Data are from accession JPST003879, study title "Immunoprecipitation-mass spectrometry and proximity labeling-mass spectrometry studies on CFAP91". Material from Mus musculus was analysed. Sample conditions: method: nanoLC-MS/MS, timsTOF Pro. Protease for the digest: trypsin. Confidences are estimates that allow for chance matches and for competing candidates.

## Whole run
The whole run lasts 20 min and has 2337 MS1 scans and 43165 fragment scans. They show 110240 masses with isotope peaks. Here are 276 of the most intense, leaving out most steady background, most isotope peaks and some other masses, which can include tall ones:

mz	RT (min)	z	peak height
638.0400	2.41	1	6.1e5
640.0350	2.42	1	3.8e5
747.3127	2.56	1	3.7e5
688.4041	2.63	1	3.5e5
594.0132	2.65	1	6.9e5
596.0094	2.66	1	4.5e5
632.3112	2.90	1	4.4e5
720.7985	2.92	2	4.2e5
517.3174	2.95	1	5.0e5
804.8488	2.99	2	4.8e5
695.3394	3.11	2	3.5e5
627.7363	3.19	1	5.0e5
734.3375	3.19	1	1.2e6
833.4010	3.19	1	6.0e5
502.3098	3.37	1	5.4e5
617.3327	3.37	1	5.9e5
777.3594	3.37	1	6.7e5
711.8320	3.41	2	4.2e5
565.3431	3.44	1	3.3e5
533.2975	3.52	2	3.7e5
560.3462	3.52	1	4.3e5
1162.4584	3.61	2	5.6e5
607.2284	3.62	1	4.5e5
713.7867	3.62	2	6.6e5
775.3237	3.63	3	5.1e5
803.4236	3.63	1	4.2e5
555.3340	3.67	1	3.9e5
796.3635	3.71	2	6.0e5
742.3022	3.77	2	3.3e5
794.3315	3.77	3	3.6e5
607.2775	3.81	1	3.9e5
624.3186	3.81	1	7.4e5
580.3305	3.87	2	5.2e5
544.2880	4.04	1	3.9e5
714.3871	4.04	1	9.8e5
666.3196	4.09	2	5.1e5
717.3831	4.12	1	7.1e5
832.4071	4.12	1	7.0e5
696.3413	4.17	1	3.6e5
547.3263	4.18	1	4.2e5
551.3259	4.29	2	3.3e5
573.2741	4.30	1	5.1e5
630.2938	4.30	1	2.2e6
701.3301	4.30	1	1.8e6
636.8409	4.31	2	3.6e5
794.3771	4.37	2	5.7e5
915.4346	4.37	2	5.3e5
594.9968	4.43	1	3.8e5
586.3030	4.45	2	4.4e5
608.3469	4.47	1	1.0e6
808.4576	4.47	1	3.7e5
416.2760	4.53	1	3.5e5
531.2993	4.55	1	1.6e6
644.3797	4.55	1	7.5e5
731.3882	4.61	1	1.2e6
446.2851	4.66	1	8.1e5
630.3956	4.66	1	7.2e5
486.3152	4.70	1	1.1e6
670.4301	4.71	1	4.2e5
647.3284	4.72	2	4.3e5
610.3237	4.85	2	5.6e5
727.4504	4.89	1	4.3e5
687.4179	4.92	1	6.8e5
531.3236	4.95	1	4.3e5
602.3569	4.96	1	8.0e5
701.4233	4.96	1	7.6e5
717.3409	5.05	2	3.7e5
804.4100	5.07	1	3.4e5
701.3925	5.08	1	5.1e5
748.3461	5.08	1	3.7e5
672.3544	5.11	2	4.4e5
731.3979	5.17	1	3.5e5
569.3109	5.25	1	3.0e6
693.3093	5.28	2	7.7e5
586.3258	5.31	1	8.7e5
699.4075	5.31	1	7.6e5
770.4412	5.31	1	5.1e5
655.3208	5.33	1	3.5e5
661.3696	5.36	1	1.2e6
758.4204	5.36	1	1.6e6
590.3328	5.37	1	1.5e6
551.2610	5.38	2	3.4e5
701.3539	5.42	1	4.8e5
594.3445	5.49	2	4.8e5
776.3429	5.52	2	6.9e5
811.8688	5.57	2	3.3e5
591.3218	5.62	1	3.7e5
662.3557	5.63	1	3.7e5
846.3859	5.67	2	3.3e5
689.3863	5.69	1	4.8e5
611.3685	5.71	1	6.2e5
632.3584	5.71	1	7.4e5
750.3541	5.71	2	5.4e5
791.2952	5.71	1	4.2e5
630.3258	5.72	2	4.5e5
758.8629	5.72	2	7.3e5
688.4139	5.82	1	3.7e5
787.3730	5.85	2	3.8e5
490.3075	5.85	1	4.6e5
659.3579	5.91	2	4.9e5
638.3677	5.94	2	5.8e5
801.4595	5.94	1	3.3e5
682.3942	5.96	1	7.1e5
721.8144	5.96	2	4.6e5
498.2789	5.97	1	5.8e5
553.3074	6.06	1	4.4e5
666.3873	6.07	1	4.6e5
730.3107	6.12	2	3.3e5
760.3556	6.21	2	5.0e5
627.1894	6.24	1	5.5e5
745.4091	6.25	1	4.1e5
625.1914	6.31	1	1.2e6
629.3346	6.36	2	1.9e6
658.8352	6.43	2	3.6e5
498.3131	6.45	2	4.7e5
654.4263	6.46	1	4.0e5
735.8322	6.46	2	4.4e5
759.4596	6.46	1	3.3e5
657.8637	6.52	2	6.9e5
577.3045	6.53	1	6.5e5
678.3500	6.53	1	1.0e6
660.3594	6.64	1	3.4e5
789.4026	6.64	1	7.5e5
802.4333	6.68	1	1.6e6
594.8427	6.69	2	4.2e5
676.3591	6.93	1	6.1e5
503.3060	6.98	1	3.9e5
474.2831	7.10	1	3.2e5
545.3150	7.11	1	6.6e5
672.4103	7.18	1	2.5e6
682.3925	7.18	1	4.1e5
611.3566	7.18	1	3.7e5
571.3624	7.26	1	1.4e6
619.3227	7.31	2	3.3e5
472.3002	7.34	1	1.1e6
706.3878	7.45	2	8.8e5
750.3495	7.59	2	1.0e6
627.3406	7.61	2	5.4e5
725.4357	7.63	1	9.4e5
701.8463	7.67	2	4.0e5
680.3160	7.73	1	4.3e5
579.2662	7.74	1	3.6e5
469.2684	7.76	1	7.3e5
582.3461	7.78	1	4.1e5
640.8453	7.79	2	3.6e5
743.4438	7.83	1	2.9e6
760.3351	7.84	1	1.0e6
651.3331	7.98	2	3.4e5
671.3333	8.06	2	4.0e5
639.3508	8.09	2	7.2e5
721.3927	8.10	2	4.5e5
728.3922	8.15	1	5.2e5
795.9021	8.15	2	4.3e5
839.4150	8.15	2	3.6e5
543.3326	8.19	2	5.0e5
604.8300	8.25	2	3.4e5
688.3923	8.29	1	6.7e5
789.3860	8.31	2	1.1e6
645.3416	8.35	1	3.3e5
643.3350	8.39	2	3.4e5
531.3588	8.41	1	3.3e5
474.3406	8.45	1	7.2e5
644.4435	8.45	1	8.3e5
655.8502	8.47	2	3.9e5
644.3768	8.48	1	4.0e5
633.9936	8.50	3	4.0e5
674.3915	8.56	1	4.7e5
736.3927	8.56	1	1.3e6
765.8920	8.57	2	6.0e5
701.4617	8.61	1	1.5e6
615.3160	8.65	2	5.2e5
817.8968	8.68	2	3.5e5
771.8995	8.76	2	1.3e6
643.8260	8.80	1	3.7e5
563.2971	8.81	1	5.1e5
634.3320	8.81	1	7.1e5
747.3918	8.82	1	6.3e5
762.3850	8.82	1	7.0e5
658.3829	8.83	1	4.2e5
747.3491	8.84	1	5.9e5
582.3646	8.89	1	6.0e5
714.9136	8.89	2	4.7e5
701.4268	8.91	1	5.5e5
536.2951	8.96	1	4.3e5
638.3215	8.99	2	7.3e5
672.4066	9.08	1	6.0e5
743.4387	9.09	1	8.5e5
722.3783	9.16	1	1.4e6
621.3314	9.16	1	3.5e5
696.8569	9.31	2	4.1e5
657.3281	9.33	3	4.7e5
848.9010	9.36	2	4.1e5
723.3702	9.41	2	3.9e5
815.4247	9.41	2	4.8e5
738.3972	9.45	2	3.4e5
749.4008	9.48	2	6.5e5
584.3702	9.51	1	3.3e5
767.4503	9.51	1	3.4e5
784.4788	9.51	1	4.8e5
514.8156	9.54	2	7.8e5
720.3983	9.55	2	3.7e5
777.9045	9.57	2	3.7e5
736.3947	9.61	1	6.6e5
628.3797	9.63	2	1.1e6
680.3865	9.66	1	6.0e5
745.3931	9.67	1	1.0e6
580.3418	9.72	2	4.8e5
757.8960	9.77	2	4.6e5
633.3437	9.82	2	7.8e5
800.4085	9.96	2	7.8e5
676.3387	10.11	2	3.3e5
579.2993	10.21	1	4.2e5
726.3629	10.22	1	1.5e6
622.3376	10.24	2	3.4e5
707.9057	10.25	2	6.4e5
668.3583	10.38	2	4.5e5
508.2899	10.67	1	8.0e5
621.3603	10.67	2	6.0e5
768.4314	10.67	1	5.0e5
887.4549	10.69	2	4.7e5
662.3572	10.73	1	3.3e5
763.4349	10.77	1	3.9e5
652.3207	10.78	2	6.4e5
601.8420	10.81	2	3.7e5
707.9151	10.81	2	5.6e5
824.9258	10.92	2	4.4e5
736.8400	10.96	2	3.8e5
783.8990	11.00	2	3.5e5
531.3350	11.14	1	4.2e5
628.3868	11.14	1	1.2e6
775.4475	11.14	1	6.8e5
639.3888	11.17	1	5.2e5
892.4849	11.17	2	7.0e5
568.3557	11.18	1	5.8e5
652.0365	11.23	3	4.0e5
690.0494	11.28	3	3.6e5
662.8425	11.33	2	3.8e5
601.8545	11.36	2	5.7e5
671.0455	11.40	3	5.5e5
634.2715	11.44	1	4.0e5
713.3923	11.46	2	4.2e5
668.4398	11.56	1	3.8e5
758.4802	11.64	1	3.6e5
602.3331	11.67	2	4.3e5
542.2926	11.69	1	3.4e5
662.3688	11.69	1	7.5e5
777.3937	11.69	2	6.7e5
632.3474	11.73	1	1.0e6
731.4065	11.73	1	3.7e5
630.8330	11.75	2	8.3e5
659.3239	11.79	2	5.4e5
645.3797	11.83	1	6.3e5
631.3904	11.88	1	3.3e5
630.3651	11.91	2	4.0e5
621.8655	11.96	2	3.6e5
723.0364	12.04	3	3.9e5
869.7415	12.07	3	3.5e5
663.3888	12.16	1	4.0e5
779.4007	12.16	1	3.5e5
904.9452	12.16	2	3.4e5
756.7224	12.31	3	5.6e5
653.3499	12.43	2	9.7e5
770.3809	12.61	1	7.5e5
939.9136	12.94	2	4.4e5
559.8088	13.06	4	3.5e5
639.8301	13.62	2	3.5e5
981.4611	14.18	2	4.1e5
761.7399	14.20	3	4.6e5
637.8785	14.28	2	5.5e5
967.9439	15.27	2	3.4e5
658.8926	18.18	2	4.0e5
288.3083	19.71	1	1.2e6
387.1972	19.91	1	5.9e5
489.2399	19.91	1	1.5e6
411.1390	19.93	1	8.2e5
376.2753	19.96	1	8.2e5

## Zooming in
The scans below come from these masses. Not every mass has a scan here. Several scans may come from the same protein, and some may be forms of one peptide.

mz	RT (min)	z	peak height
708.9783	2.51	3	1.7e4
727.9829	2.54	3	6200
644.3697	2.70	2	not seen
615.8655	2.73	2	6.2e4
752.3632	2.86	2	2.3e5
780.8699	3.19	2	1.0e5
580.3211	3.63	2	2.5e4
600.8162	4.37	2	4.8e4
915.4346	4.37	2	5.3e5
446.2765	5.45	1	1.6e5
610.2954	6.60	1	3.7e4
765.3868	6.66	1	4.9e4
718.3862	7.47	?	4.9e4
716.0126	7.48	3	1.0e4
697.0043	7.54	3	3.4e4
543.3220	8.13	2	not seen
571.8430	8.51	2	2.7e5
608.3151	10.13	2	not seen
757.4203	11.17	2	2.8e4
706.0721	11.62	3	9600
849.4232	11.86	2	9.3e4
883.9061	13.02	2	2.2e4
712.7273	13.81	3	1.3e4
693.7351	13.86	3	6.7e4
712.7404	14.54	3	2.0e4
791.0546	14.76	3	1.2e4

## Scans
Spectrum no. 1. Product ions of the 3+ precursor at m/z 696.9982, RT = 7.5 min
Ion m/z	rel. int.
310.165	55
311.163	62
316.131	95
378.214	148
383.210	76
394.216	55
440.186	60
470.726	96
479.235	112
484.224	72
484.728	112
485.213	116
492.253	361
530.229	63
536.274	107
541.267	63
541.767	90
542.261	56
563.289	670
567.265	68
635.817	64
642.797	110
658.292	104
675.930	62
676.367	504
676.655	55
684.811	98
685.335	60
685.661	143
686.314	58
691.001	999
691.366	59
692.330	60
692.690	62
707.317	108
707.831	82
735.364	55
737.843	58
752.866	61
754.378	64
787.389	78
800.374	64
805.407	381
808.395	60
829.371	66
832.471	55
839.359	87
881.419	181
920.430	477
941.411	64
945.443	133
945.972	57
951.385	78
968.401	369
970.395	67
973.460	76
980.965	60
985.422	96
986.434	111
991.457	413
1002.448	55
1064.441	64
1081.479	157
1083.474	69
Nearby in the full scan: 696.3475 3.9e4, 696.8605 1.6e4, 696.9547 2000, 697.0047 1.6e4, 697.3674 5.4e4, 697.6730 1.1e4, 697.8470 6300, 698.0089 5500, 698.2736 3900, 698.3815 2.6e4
Peaks accounted for: 563.289 -> y6; 676.367 -> y7; 805.407 -> y8; 920.430 -> y9; 991.457 -> y10; 752.866 -> y14^2+; 881.419 -> y16^2+; 945.443 -> y17^2+; 980.965 -> y18^2+; 985.422 -> b8; 642.797 -> b11^2+; 707.317 -> b12^2+; 787.389 -> y8-18; 973.460 -> y10-18; 808.395 -> y15-18^2+; 839.359 -> b7-17; 968.401 -> b8-17; 484.224 -> b8-18^2+; 1081.479 -> b9-17; 691.001 -> parent-18^3+; 986.434 -> b8 iso1
Candidates, best first:
  QAQQERDELADEIANSSGK, very strong
From: Myosin-9 (Myh9, Q8VDD5)

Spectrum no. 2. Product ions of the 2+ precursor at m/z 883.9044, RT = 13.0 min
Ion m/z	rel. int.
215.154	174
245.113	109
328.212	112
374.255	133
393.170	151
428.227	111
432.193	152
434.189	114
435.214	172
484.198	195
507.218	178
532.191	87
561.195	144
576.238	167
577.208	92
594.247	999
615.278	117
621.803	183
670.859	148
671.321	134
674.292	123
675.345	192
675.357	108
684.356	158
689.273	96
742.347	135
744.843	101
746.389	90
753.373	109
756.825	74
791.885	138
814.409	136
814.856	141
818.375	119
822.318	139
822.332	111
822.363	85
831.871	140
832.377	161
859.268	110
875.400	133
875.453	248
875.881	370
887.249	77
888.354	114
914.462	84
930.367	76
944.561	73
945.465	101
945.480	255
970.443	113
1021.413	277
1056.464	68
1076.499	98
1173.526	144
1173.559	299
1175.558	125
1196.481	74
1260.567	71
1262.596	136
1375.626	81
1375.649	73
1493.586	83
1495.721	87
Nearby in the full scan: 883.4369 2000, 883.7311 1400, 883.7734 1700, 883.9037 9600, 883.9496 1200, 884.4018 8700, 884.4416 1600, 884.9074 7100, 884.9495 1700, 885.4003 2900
Peaks accounted for: 675.345 -> y5; 746.389 -> y6; 945.480 -> y8; 1076.499 -> y9; 1173.559 -> y10; 822.332 -> b7; 1021.413 -> b9; 621.803 -> y11-18^2+; 744.843 -> y13-17^2+; 818.375 -> y14-17^2+; 577.208 -> b5-17; 875.400 -> parent-17^2+
Candidates, best first:
  NFMNSPMAQAD(cam)WVAK, very weak
From: Myosin-11 (Myh11, O08638), if the peptide is right

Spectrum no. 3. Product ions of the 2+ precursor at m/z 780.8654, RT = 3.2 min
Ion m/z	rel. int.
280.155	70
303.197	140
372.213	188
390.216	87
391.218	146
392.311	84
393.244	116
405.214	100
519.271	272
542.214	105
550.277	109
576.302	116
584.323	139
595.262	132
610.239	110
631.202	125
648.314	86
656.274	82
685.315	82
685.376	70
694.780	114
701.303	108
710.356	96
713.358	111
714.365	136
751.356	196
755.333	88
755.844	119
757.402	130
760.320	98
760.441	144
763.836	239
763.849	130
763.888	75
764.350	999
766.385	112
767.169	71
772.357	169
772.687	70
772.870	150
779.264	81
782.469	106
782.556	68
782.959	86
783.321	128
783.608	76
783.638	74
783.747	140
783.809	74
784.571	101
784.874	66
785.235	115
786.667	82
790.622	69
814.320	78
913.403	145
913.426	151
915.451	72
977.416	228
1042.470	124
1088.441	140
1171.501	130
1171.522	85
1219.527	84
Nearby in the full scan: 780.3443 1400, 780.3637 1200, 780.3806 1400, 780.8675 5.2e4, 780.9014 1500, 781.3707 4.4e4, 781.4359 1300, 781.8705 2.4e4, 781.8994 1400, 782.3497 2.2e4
Peaks accounted for: 390.216 -> y3; 977.416 -> y8; 1219.527 -> y10; 584.323 -> b4; 713.358 -> b5; 913.426 -> b7; 1042.470 -> b8; 1171.522 -> b9; 760.320 -> y6-17; 1088.441 -> y9-18; 766.385 -> b6-18; 772.357 -> parent-17^2+
Candidates, best first:
  (cam)-RQLEEAEEESQR, very weak
  RQLE(cam)EAEEESQR, very weak
Positional isomers that this scan does not fully resolve.
From: a variant or close relative of Myosin-11 (Myh11, O08638), if the peptide is right

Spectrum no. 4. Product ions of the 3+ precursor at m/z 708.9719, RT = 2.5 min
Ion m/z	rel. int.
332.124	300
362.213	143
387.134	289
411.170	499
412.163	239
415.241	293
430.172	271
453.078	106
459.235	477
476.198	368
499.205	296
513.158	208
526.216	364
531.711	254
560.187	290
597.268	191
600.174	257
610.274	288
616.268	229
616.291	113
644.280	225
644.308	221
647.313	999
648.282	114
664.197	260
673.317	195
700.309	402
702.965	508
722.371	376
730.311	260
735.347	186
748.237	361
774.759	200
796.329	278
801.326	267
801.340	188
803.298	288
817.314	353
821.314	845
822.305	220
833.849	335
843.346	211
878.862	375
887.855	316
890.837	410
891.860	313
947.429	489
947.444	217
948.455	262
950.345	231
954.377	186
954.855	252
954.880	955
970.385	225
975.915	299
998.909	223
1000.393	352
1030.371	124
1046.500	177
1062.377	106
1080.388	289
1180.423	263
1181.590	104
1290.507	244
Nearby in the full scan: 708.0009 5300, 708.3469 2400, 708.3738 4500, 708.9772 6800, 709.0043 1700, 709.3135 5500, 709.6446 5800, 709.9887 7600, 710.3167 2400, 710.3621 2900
Peaks accounted for: 947.444 -> y10; 1046.500 -> y11; 833.849 -> y16^2+; 970.385 -> y19^2+; 998.909 -> y20^2+; 821.314 -> b8; 950.345 -> b9; 954.377 -> b19^2+; 644.280 -> y13-17^2+; 803.298 -> b8-18; 1062.377 -> b10-17; 887.855 -> b18-18^2+; 702.965 -> parent-18^3+
Candidates, best first:
  KGTGDC(cam)SDEEVDGKADGADAK, strong
From: Myosin-9 (Myh9, Q8VDD5)

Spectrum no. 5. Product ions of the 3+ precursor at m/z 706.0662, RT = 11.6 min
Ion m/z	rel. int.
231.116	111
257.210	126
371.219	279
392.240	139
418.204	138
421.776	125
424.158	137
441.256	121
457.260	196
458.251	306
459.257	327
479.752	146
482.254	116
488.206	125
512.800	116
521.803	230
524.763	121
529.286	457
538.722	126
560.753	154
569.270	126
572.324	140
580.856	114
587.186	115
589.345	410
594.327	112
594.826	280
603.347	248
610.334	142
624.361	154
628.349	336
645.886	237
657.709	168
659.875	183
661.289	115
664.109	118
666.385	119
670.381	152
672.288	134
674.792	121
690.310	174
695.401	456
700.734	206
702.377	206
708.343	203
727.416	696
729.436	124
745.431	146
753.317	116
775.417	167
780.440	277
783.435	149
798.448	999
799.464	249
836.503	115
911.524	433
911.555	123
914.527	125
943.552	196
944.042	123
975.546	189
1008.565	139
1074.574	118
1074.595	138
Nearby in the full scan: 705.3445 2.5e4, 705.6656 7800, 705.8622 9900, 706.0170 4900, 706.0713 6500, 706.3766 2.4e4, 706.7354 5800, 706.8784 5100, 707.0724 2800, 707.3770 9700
Peaks accounted for: 628.349 -> y6; 727.416 -> y7; 798.448 -> y8; 911.524 -> y9; 1074.595 -> y10; 943.552 -> y17^2+; 702.377 -> b6; 914.527 -> b8; 521.803 -> b9^2+; 659.875 -> b11^2+; 695.401 -> b12^2+; 610.334 -> y6-18; 780.440 -> y8-18; 529.286 -> y10-17^2+; 783.435 -> b7-18; 512.800 -> b9-18^2+; 594.327 -> b10-18^2+; 594.826 -> b10-17^2+
Candidates, best first:
  TENTKKVIQYLAVVASSHK, strong
From: a variant or close relative of Myosin-11 (Myh11, O08638)

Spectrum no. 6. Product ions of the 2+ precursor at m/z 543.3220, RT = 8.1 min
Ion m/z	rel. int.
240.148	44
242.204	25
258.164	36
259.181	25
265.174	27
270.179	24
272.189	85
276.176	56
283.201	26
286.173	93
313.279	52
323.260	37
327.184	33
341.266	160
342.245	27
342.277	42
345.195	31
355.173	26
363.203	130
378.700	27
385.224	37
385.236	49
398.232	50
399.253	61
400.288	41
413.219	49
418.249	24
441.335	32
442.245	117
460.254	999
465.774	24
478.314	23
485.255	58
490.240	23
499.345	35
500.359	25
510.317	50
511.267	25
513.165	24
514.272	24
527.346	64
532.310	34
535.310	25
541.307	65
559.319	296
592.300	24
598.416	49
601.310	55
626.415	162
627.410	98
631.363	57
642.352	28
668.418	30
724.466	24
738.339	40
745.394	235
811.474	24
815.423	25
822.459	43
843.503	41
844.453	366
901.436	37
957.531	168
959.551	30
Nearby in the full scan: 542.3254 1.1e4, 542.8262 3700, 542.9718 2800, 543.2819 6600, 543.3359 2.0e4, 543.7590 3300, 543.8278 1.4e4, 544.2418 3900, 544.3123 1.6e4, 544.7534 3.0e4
Peaks accounted for: 559.319 -> y5; 745.394 -> y6; 844.453 -> y7; 957.531 -> y8; 527.346 -> b4; 626.415 -> b5; 541.307 -> y5-18; 510.317 -> b4-17; 499.345 -> a4; 598.416 -> a5; 385.224 -> internal VWV
Candidates, best first:
  KLVWVPSEK, very strong
From: Myosin-11 (Myh11, O08638)

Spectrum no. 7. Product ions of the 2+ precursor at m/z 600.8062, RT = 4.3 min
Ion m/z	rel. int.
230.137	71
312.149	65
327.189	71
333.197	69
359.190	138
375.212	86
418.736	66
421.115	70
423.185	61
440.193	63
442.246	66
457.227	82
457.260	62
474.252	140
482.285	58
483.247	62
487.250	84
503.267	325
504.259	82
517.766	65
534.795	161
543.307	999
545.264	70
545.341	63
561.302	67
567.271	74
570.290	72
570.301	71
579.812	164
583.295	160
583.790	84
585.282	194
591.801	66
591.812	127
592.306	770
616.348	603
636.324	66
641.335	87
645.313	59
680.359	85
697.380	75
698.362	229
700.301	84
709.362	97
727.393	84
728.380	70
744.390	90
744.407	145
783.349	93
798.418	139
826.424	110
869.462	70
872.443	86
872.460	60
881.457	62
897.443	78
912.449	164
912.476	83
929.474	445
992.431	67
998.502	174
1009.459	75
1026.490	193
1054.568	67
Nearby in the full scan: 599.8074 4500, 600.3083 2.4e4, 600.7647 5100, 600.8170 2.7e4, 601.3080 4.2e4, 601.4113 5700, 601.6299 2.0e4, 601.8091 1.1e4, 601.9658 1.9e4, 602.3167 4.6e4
Peaks accounted for: 503.267 -> y4; 616.348 -> y5; 744.407 -> y6; 872.460 -> y7; 929.474 -> y8; 543.307 -> y9^2+; 457.227 -> b4; 585.282 -> b5; 698.362 -> b6; 826.424 -> b7; 897.443 -> b8; 1026.490 -> b9; 727.393 -> y6-17; 912.449 -> y8-17; 534.795 -> y9-17^2+; 440.193 -> b4-17; 567.271 -> b5-18; 680.359 -> b6-18; 1009.459 -> b9-17; 869.462 -> a8; 591.801 -> parent-18^2+; 592.306 -> parent-17^2+
Candidates, best first:
  DRGQQLQAER, very strong
From: a variant or close relative of Myosin-11 (Myh11, O08638)

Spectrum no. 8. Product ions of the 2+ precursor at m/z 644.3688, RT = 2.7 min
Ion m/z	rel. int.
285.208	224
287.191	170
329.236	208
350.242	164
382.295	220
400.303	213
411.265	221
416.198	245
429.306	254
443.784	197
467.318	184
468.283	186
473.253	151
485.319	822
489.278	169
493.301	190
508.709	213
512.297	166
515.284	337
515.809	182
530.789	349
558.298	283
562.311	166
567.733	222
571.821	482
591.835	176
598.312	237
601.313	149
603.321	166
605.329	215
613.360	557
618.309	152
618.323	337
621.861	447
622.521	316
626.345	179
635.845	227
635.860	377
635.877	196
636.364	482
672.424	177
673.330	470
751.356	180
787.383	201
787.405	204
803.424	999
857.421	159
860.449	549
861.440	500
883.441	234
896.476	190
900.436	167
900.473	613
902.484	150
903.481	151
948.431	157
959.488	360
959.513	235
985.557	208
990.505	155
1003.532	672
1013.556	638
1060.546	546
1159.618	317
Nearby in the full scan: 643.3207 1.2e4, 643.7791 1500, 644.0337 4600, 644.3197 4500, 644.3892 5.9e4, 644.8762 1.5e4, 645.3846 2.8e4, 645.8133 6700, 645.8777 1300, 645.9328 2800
Peaks accounted for: 618.309 -> y5; 803.424 -> y6; 860.449 -> y7; 959.513 -> y8; 1060.546 -> y9; 530.789 -> y9^2+; 1159.618 -> y10; 900.473 -> b8; 1013.556 -> b9; 411.265 -> b4-17; 468.283 -> b5-17; 883.441 -> b8-17; 562.311 -> b10-18^2+; 635.860 -> parent-17^2+; 636.364 -> parent-17^2+ iso1
Candidates, best first:
  KVTVGK(cam)DDIQK, moderate
  KVTVGKDD(cam)IQK, very weak
  KVTVGKD(cam)DIQK, very weak
Positional isomers that this scan does not fully resolve.
From: Myosin-11 (Myh11, O08638)

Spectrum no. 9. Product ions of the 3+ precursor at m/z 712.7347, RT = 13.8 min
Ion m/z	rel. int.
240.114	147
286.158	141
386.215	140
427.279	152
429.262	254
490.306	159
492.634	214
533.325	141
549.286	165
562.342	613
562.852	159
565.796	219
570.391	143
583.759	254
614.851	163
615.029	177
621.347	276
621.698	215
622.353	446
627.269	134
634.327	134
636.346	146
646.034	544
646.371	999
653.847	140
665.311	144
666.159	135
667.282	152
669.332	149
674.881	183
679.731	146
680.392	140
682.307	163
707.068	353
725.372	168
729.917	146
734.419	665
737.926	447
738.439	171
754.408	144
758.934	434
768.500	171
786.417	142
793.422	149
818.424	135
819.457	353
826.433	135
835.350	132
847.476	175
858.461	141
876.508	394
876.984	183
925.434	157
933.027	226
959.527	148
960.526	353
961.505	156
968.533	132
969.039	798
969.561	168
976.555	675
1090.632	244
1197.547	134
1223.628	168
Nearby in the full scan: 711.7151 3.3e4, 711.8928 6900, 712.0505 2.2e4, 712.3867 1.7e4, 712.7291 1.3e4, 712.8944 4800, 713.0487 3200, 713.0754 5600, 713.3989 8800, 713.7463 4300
Peaks accounted for: 490.306 -> y4; 621.347 -> y5; 734.419 -> y6; 976.555 -> y8; 737.926 -> y12^2+; 819.457 -> y13^2+; 968.533 -> y16^2+; 959.527 -> y8-17; 707.068 -> parent-17^3+
Candidates, best first:
  TVGQLYKEQLGK(cam)LMTTLR, very weak
From: a variant or close relative of Myosin-11 (Myh11, O08638), if the peptide is right

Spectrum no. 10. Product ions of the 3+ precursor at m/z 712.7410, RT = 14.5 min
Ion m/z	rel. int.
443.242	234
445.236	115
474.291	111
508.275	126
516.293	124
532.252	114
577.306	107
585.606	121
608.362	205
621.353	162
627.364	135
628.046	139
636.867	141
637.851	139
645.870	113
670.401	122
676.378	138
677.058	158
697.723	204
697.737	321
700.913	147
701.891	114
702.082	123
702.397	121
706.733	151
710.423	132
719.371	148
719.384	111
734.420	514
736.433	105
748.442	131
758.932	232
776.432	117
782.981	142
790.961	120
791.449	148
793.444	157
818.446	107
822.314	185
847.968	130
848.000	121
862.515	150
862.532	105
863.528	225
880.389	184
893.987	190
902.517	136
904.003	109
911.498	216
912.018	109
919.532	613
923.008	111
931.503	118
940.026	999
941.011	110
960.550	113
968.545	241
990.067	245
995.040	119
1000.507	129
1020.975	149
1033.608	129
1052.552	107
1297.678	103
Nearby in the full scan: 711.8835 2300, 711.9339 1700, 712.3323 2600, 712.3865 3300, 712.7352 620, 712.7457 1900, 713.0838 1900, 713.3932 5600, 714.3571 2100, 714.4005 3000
Peaks accounted for: 734.420 -> y6; 862.515 -> y7; 919.532 -> y8; 790.961 -> y13^2+; 911.498 -> y15^2+; 940.026 -> y16^2+; 719.371 -> b6; 637.851 -> b11^2+; 701.891 -> b12^2+; 902.517 -> y8-17; 700.913 -> y12-17^2+; 931.503 -> y16-17^2+; 706.733 -> parent-18^3+; 702.397 -> b12^2+ iso1
Candidates, best first:
  (cam)-TVGQLYKEQLGKLMTTLR, very weak
From: a variant or close relative of Myosin-11 (Myh11, O08638), if the peptide is right

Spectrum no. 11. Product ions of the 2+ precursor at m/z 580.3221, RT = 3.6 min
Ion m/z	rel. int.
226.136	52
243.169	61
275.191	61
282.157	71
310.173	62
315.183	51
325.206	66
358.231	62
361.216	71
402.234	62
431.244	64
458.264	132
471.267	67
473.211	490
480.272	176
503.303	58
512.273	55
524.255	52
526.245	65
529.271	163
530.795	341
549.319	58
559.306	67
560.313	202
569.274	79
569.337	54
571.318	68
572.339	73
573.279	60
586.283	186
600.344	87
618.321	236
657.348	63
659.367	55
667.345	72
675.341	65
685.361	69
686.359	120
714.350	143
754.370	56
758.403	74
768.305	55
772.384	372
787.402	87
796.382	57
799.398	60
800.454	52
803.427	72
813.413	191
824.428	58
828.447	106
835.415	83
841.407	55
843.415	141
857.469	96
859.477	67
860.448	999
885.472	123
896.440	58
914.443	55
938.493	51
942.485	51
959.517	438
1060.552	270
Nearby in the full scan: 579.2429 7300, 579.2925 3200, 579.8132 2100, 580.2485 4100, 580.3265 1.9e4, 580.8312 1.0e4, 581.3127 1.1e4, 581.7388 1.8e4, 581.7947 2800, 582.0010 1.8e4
Peaks accounted for: 560.313 -> y4; 675.341 -> y5; 803.427 -> y6; 860.448 -> y7; 959.517 -> y8; 1060.552 -> y9; 530.795 -> y9^2+; 600.344 -> b6; 772.384 -> b7; 885.472 -> b8; 843.415 -> y7-17; 942.485 -> y8-17; 754.370 -> b7-18; 572.339 -> a6; 571.318 -> parent-18^2+
Candidates, best first:
  VTVGKDD(cam)IQK, weak
  VTVGKD(cam)DIQK, very weak
  VTVGK(cam)DDIQK, very weak
Positional isomers that this scan does not fully resolve.
From: Myosin-11 (Myh11, O08638), if the peptide is right

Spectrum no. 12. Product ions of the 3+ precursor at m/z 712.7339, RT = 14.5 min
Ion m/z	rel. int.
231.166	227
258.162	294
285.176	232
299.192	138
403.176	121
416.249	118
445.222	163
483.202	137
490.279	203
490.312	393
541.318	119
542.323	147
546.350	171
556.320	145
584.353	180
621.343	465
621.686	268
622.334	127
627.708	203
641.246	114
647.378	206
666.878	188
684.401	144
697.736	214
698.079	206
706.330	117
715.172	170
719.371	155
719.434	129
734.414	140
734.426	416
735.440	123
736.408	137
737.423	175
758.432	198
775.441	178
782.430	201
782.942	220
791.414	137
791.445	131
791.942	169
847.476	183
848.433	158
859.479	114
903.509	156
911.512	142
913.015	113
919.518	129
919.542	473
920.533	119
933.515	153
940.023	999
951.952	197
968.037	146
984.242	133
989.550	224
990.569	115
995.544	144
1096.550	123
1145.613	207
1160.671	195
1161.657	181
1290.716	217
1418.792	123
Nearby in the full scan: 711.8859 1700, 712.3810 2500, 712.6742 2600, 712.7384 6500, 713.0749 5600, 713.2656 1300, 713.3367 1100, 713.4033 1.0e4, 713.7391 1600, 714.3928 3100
Peaks accounted for: 621.343 -> y5; 734.426 -> y6; 919.542 -> y8; 1160.671 -> y10; 911.512 -> y15^2+; 940.023 -> y16^2+; 989.550 -> y17^2+; 556.320 -> b5; 719.371 -> b6; 847.476 -> b7; 758.432 -> b13^2+; 782.430 -> y13-17^2+
Candidates, best first:
  (cam)-TVGQLYKEQLGKLMTTLR, strong
From: a variant or close relative of Myosin-11 (Myh11, O08638)

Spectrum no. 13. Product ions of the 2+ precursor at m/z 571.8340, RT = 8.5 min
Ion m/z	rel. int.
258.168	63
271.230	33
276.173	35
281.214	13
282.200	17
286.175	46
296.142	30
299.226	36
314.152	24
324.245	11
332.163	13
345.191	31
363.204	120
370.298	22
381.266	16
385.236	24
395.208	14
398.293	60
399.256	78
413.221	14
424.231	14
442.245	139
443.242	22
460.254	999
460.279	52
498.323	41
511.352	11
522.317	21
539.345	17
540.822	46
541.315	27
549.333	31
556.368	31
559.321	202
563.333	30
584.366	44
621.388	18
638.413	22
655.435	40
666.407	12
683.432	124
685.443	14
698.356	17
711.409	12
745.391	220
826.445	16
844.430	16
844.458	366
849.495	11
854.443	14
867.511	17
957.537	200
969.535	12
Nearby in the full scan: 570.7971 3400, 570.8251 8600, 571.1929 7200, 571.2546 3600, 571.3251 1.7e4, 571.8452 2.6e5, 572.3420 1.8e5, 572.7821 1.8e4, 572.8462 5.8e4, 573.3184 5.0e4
Against scan 6, this peptide measures about 57.02 Da heavier. Shared peaks include scan 6's y6, y7 and y8. Shifted by that mass: that scan's b4 to 584.366, b5 to 683.432.
Peaks accounted for: 745.391 -> y6; 844.458 -> y7; 957.537 -> y8; 584.366 -> b4; 683.432 -> b5; 867.511 -> b7; 826.445 -> y7-18; 666.407 -> b5-17; 849.495 -> b7-18; 655.435 -> a5
Candidates, best first:
  (cam)-KLVWVPSEK, moderate
  K(cam)LVWVPSEK, very weak
Positional isomers that this scan does not fully resolve.
From: Myosin-11 (Myh11, O08638)

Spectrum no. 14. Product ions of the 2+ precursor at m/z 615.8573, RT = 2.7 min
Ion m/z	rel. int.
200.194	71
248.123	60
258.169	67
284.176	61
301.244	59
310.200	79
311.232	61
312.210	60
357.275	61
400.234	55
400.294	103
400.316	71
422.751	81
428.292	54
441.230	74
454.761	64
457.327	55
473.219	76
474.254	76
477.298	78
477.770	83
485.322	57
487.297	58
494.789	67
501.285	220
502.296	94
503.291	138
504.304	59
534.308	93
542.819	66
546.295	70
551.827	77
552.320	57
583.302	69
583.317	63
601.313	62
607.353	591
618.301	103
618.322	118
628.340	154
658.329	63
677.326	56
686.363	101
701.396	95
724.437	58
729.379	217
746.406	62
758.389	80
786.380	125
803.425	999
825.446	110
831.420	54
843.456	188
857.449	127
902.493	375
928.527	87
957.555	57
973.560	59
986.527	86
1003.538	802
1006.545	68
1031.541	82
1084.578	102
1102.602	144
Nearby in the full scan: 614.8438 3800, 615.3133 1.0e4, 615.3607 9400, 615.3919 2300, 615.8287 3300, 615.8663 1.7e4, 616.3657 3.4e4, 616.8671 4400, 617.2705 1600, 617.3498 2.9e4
Peaks accounted for: 503.291 -> y4; 618.301 -> y5; 746.406 -> y6; 803.425 -> y7; 902.493 -> y8; 1003.538 -> y9; 1102.602 -> y10; 428.292 -> b4; 843.456 -> b8; 1084.578 -> b10; 729.379 -> y6-17; 986.527 -> y9-17; 825.446 -> b8-18; 400.294 -> a4; 607.353 -> parent-17^2+
Candidates, best first:
  KVTVGKDDIQK, very strong
From: Myosin-11 (Myh11, O08638)

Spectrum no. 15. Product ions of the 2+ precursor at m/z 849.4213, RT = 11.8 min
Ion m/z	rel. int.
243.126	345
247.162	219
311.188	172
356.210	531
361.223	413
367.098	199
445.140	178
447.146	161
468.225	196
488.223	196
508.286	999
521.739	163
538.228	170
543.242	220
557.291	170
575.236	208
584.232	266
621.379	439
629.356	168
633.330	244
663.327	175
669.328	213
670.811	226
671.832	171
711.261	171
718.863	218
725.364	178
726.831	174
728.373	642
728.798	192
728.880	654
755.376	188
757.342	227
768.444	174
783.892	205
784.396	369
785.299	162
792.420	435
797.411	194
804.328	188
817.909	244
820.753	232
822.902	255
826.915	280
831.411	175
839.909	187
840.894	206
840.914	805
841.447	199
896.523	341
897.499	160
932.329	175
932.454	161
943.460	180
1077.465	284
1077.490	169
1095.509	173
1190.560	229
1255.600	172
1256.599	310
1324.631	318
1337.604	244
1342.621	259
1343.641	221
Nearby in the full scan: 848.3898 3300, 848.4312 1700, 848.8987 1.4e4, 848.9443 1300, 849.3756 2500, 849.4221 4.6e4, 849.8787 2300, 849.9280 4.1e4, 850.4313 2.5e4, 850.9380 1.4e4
Peaks accounted for: 508.286 -> y4; 768.444 -> y6; 896.523 -> y7; 1255.600 -> y10; 671.832 -> y11^2+; 728.373 -> y12^2+; 1077.490 -> b9; 1190.560 -> b10; 669.328 -> b11^2+; 718.863 -> b12^2+; 1324.631 -> y11-18; 663.327 -> y11-17^2+; 783.892 -> y13-17^2+; 785.299 -> b7-17; 840.914 -> parent-17^2+; 728.880 -> y12^2+ iso1; 784.396 -> y13-17^2+ iso1
Candidates, best first:
  (cam)-GQLSDDEKFLFVDK, weak
From: Myosin-11 (Myh11, O08638), if the peptide is right

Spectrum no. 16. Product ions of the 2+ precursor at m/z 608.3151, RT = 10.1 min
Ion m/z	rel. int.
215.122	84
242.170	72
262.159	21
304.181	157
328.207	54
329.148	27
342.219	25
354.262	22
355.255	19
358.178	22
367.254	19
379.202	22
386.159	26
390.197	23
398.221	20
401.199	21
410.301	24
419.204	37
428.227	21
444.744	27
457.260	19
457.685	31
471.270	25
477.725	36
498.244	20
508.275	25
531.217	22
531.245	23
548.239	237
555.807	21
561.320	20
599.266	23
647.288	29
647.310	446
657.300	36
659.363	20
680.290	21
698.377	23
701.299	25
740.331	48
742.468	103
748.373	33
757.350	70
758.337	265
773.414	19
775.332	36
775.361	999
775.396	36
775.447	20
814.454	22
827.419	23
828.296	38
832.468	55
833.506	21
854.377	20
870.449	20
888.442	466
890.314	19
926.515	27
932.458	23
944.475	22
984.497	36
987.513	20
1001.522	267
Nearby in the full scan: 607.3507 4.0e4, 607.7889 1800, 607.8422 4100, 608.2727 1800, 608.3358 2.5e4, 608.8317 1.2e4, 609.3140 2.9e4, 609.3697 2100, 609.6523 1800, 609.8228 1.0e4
Peaks accounted for: 548.239 -> y4; 647.310 -> y5; 775.361 -> y6; 888.442 -> y7; 1001.522 -> y8; 757.350 -> y6-18; 758.337 -> y6-17; 984.497 -> y8-17
Candidates, best first:
  DVLLQVEDER, strong
  EVVLQVDEER, very weak
The fragments do not clearly separate these candidates.
From: Myosin-9 (Myh9, Q8VDD5)

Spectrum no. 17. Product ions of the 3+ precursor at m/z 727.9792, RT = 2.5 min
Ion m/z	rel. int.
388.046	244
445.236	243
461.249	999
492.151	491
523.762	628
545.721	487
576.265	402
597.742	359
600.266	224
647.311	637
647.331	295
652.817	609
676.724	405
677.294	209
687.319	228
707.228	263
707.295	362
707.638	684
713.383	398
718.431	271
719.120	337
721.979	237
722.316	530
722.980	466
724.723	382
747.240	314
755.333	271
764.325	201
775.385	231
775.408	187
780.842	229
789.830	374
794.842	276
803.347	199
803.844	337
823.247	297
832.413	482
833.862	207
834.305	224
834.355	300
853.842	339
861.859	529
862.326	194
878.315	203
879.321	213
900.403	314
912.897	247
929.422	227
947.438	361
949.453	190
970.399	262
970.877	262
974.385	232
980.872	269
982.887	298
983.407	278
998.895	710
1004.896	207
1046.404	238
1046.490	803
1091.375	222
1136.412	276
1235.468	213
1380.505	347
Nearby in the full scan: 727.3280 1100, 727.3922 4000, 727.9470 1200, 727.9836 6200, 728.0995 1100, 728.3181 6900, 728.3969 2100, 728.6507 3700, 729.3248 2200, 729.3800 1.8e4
Peaks accounted for: 576.265 -> y6; 647.311 -> y7; 775.385 -> y8; 832.413 -> y9; 947.438 -> y10; 523.762 -> y11^2+; 833.862 -> y16^2+; 970.399 -> y19^2+; 998.895 -> y20^2+; 878.315 -> b8; 1136.412 -> b10; 1235.468 -> b11; 803.844 -> b15^2+; 982.887 -> b19^2+; 929.422 -> y10-18; 794.842 -> b15-18^2+; 974.385 -> b19-17^2+; 721.979 -> parent-18^3+; 722.316 -> parent-17^3+; 879.321 -> b8 iso1
Candidates, best first:
  (cam)-KGTGDC(cam)SDEEVDGKADGADAK, weak
  K(cam)GTGDC(cam)SDEEVDGKADGADAK, very weak
  KGTGD(cam)C(cam)SDEEVDGKADGADAK, very weak
  KGTGDC(cam)SD(cam)EEVDGKADGADAK, very weak
Positional isomers that this scan does not fully resolve.
From: Myosin-9 (Myh9, Q8VDD5), if the peptide is right

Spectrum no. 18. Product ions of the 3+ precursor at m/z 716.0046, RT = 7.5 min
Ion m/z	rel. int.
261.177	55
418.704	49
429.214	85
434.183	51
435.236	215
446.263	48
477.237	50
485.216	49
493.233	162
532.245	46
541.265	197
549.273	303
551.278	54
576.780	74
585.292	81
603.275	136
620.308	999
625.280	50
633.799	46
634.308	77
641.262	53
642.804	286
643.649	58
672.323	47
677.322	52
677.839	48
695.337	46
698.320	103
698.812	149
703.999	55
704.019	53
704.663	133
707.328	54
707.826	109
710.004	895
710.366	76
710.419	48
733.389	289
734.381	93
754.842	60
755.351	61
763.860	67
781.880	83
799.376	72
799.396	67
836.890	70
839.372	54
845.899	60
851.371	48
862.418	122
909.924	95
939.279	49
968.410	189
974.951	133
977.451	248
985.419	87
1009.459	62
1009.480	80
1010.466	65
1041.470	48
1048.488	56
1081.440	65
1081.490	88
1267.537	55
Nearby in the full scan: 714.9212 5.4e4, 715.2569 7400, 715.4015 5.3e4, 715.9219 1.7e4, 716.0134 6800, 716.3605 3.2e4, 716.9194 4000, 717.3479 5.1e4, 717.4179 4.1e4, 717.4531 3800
Peaks accounted for: no assignments
Candidates, best first: no peptide assigned

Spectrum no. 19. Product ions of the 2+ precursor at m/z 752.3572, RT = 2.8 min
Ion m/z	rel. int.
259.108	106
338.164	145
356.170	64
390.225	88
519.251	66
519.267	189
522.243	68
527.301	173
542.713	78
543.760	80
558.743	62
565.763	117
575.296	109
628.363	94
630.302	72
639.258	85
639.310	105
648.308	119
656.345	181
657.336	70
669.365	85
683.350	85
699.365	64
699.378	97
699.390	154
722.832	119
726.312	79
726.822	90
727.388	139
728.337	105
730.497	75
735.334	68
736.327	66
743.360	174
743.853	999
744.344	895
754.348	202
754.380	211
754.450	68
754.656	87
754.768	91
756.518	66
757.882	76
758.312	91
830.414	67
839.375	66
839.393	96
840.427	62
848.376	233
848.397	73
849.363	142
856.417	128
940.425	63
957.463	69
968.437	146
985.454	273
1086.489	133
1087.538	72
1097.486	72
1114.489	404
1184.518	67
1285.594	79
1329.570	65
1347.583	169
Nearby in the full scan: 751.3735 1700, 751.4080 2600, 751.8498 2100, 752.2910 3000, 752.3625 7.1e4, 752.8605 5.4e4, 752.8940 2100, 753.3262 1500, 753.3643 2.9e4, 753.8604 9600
Peaks accounted for: 519.251 -> y4; 648.308 -> y5; 848.376 -> y7; 1347.583 -> y11; 527.301 -> b4; 656.345 -> b5; 727.388 -> b6; 856.417 -> b7; 985.454 -> b8; 1114.489 -> b9; 1329.570 -> b11; 639.310 -> b5-17; 839.393 -> b7-17; 968.437 -> b8-17; 1097.486 -> b9-17; 1184.518 -> b10-17; 699.378 -> a6; 957.463 -> a8; 743.360 -> parent-18^2+; 743.853 -> parent-17^2+
Candidates, best first:
  RQLEEAEEESQR, very strong
From: a variant or close relative of Myosin-11 (Myh11, O08638)

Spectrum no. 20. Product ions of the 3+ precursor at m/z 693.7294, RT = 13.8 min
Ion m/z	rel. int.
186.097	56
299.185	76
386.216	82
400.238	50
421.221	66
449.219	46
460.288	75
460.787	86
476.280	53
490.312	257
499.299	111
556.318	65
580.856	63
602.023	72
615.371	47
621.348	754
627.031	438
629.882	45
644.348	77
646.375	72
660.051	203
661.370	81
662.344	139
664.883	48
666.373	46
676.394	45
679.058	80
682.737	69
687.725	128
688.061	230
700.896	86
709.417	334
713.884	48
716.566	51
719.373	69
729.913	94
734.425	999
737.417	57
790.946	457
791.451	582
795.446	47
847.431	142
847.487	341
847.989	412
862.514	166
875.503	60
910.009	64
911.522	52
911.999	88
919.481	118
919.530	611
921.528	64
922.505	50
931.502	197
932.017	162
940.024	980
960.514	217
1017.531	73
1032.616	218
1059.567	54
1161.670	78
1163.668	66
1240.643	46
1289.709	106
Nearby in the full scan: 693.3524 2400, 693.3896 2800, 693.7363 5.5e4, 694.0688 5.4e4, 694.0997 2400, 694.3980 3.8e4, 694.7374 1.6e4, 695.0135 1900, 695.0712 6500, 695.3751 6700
Compared with scan 12, the neutral mass is about 57.01 Da lighter. Shared peaks include that scan's y5, y6, y8, y15^2+ and y16^2+. Moved by the same mass, divided by the ion's charge: scan 12's b6 to 662.344, b13^2+ to 729.913.
Peaks accounted for: 621.348 -> y5; 734.425 -> y6; 862.514 -> y7; 919.530 -> y8; 1032.616 -> y9; 580.856 -> y10^2+; 1289.709 -> y11; 709.417 -> y12^2+; 790.946 -> y13^2+; 847.487 -> y14^2+; 911.522 -> y15^2+; 940.024 -> y16^2+; 662.344 -> b6; 919.481 -> b8; 729.913 -> b13^2+; 795.446 -> b14^2+; 700.896 -> y12-17^2+; 931.502 -> y16-17^2+; 644.348 -> b6-18; 687.725 -> parent-18^3+; 688.061 -> parent-17^3+; 791.451 -> y13^2+ iso1; 847.989 -> y14^2+ iso1
Candidates, best first:
  TVGQLYKEQLGKLMTTLR, very strong
From: a variant or close relative of Myosin-11 (Myh11, O08638)

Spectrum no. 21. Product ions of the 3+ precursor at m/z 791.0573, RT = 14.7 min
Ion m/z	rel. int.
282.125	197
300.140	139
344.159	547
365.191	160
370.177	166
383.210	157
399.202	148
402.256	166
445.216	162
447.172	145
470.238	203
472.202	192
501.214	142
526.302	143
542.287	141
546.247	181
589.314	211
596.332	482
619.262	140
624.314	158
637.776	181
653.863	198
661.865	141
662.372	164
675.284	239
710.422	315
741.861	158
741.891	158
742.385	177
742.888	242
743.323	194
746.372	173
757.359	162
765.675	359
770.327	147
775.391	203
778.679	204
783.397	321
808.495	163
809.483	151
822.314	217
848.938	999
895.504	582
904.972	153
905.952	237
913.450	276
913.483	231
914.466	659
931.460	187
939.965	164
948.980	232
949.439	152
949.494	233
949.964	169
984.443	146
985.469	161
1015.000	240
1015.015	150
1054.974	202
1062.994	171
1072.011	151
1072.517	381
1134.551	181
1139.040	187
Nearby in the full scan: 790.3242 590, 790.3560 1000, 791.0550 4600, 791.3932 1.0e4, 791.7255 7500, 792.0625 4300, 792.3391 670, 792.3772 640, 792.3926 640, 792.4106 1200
Peaks accounted for: 596.332 -> y4; 895.504 -> y7; 661.865 -> y11^2+; 741.891 -> y12^2+; 848.938 -> y14^2+; 913.450 -> y15^2+; 948.980 -> y16^2+; 1072.011 -> y18^2+; 985.469 -> b17^2+; 783.397 -> y13-18^2+; 939.965 -> y16-18^2+; 1062.994 -> y18-18^2+; 770.327 -> b7-18; 662.372 -> y11^2+ iso1; 1072.517 -> y18^2+ iso1
Candidates, best first:
  VEDMAELTC(cam)LNEASVLH(cam)NLR, very weak
From: Myosin-11 (Myh11, O08638), if the peptide is right

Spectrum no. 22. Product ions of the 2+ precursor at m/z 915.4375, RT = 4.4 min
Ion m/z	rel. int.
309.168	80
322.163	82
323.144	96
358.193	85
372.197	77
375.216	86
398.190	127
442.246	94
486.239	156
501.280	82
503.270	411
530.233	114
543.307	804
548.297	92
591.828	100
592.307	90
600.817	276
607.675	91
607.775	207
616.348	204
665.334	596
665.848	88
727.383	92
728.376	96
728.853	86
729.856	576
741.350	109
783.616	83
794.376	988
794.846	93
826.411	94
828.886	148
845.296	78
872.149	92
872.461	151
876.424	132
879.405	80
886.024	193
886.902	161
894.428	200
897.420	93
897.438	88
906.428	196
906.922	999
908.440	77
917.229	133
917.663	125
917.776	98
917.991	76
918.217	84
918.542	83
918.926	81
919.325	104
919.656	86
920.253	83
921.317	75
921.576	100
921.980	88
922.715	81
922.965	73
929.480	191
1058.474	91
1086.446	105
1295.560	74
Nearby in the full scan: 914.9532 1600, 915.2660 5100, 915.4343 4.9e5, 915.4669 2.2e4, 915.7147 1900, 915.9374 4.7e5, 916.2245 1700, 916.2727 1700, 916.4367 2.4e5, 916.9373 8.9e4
Compared with scan 7, the neutral mass is about 629.26 Da heavier. The two peak together, so the shorter may have broken off the longer in the ion source. Recurring here: scan 7's y4, y5, y7, y8 and y9^2+.
Peaks accounted for: 503.270 -> y4; 616.348 -> y5; 872.461 -> y7; 929.480 -> y8; 543.307 -> y9^2+; 600.817 -> y10^2+; 665.334 -> y11^2+; 729.856 -> y12^2+; 794.376 -> y13^2+; 607.775 -> b10^2+; 486.239 -> y4-17; 727.383 -> y6-17; 592.307 -> y10-17^2+; 906.428 -> parent-18^2+; 906.922 -> parent-17^2+
Candidates, best first:
  LEEEEDRGQQLQAER, very strong
From: a variant or close relative of Myosin-11 (Myh11, O08638)

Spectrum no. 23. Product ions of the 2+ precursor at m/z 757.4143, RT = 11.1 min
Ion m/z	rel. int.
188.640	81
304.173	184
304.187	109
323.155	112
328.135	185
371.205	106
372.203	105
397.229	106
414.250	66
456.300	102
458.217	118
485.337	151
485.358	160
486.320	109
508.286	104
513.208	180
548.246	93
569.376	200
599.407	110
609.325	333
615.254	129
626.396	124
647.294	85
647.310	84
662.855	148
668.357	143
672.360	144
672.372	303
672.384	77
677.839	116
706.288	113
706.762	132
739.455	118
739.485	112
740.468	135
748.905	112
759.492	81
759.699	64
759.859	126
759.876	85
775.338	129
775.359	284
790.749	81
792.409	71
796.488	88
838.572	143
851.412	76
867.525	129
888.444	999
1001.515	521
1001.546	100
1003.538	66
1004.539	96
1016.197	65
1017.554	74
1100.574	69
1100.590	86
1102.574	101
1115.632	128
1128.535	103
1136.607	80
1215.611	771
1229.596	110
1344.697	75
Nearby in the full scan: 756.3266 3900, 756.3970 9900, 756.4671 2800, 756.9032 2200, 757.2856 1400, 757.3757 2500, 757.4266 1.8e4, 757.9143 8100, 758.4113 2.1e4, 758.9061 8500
Relative to scan 16, the neutral mass is about 298.20 Da heavier. The peaks in common include scan 16's y5, y6, y7 and y8.
Peaks accounted for: 647.294 -> y5; 775.359 -> y6; 888.444 -> y7; 1001.515 -> y8; 1100.590 -> y9; 1215.611 -> y10; 672.360 -> y11^2+; 626.396 -> b5; 739.485 -> b6; 867.525 -> b7; 748.905 -> parent-17^2+
Candidates, best first:
  (cam)-LKDVLLQVEDER, strong
From: Myosin-9 (Myh9, Q8VDD5)

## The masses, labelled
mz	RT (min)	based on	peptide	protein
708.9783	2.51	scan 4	KGTGDC(cam)SDEEVDGKADGADAK	Myh9
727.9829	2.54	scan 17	(cam)-KGTGDC(cam)SDEEVDGKADGADAK (only a guess)	Myh9, if the peptide is right
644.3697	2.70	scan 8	KVTVGK(cam)DDIQK (site uncertain)	Myh11
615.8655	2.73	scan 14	KVTVGKDDIQK	Myh11
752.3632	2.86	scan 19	RQLEEAEEESQR	a variant or close relative of Myh11
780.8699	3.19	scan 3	(cam)-RQLEEAEEESQR (only a guess)	a variant or close relative of Myh11, if the peptide is right
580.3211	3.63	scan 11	VTVGKDD(cam)IQK (uncertain)	Myh11, if the peptide is right
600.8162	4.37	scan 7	DRGQQLQAER	a variant or close relative of Myh11
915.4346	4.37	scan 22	LEEEEDRGQQLQAER	a variant or close relative of Myh11
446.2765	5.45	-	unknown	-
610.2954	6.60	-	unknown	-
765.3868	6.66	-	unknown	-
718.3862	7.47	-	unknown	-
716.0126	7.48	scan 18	unknown	-
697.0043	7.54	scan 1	QAQQERDELADEIANSSGK	Myh9
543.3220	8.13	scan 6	KLVWVPSEK	Myh11
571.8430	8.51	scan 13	(cam)-KLVWVPSEK (site uncertain)	Myh11
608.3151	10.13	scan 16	DVLLQVEDER	Myh9
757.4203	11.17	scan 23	(cam)-LKDVLLQVEDER	Myh9
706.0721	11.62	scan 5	TENTKKVIQYLAVVASSHK	a variant or close relative of Myh11
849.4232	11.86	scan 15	(cam)-GQLSDDEKFLFVDK (uncertain)	Myh11, if the peptide is right
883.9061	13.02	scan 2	NFMNSPMAQAD(cam)WVAK (only a guess)	Myh11, if the peptide is right
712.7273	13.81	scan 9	TVGQLYKEQLGK(cam)LMTTLR (only a guess)	a variant or close relative of Myh11, if the peptide is right
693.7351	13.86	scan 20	TVGQLYKEQLGKLMTTLR	a variant or close relative of Myh11
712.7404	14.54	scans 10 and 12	(cam)-TVGQLYKEQLGKLMTTLR	a variant or close relative of Myh11
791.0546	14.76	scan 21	VEDMAELTC(cam)LNEASVLH(cam)NLR (only a guess)	Myh11, if the peptide is right

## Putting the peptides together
- Scans 1, 4, 16 and 23: 4 peptides of Myosin-9 (Myh9, Q8VDD5). These scans cover residues 1698-1716, 1844-1855 and 1937-1957 of its 1960 residues. Scan 17 may belong here too.
- Scans 5, 6, 7, 8, 12, 13, 14, 19, 20 and 22: 7 peptides of Myosin-11 (Myh11, O08638) or of its close relatives. Scans 2, 3, 9, 10, 11, 15 and 21 may belong here too.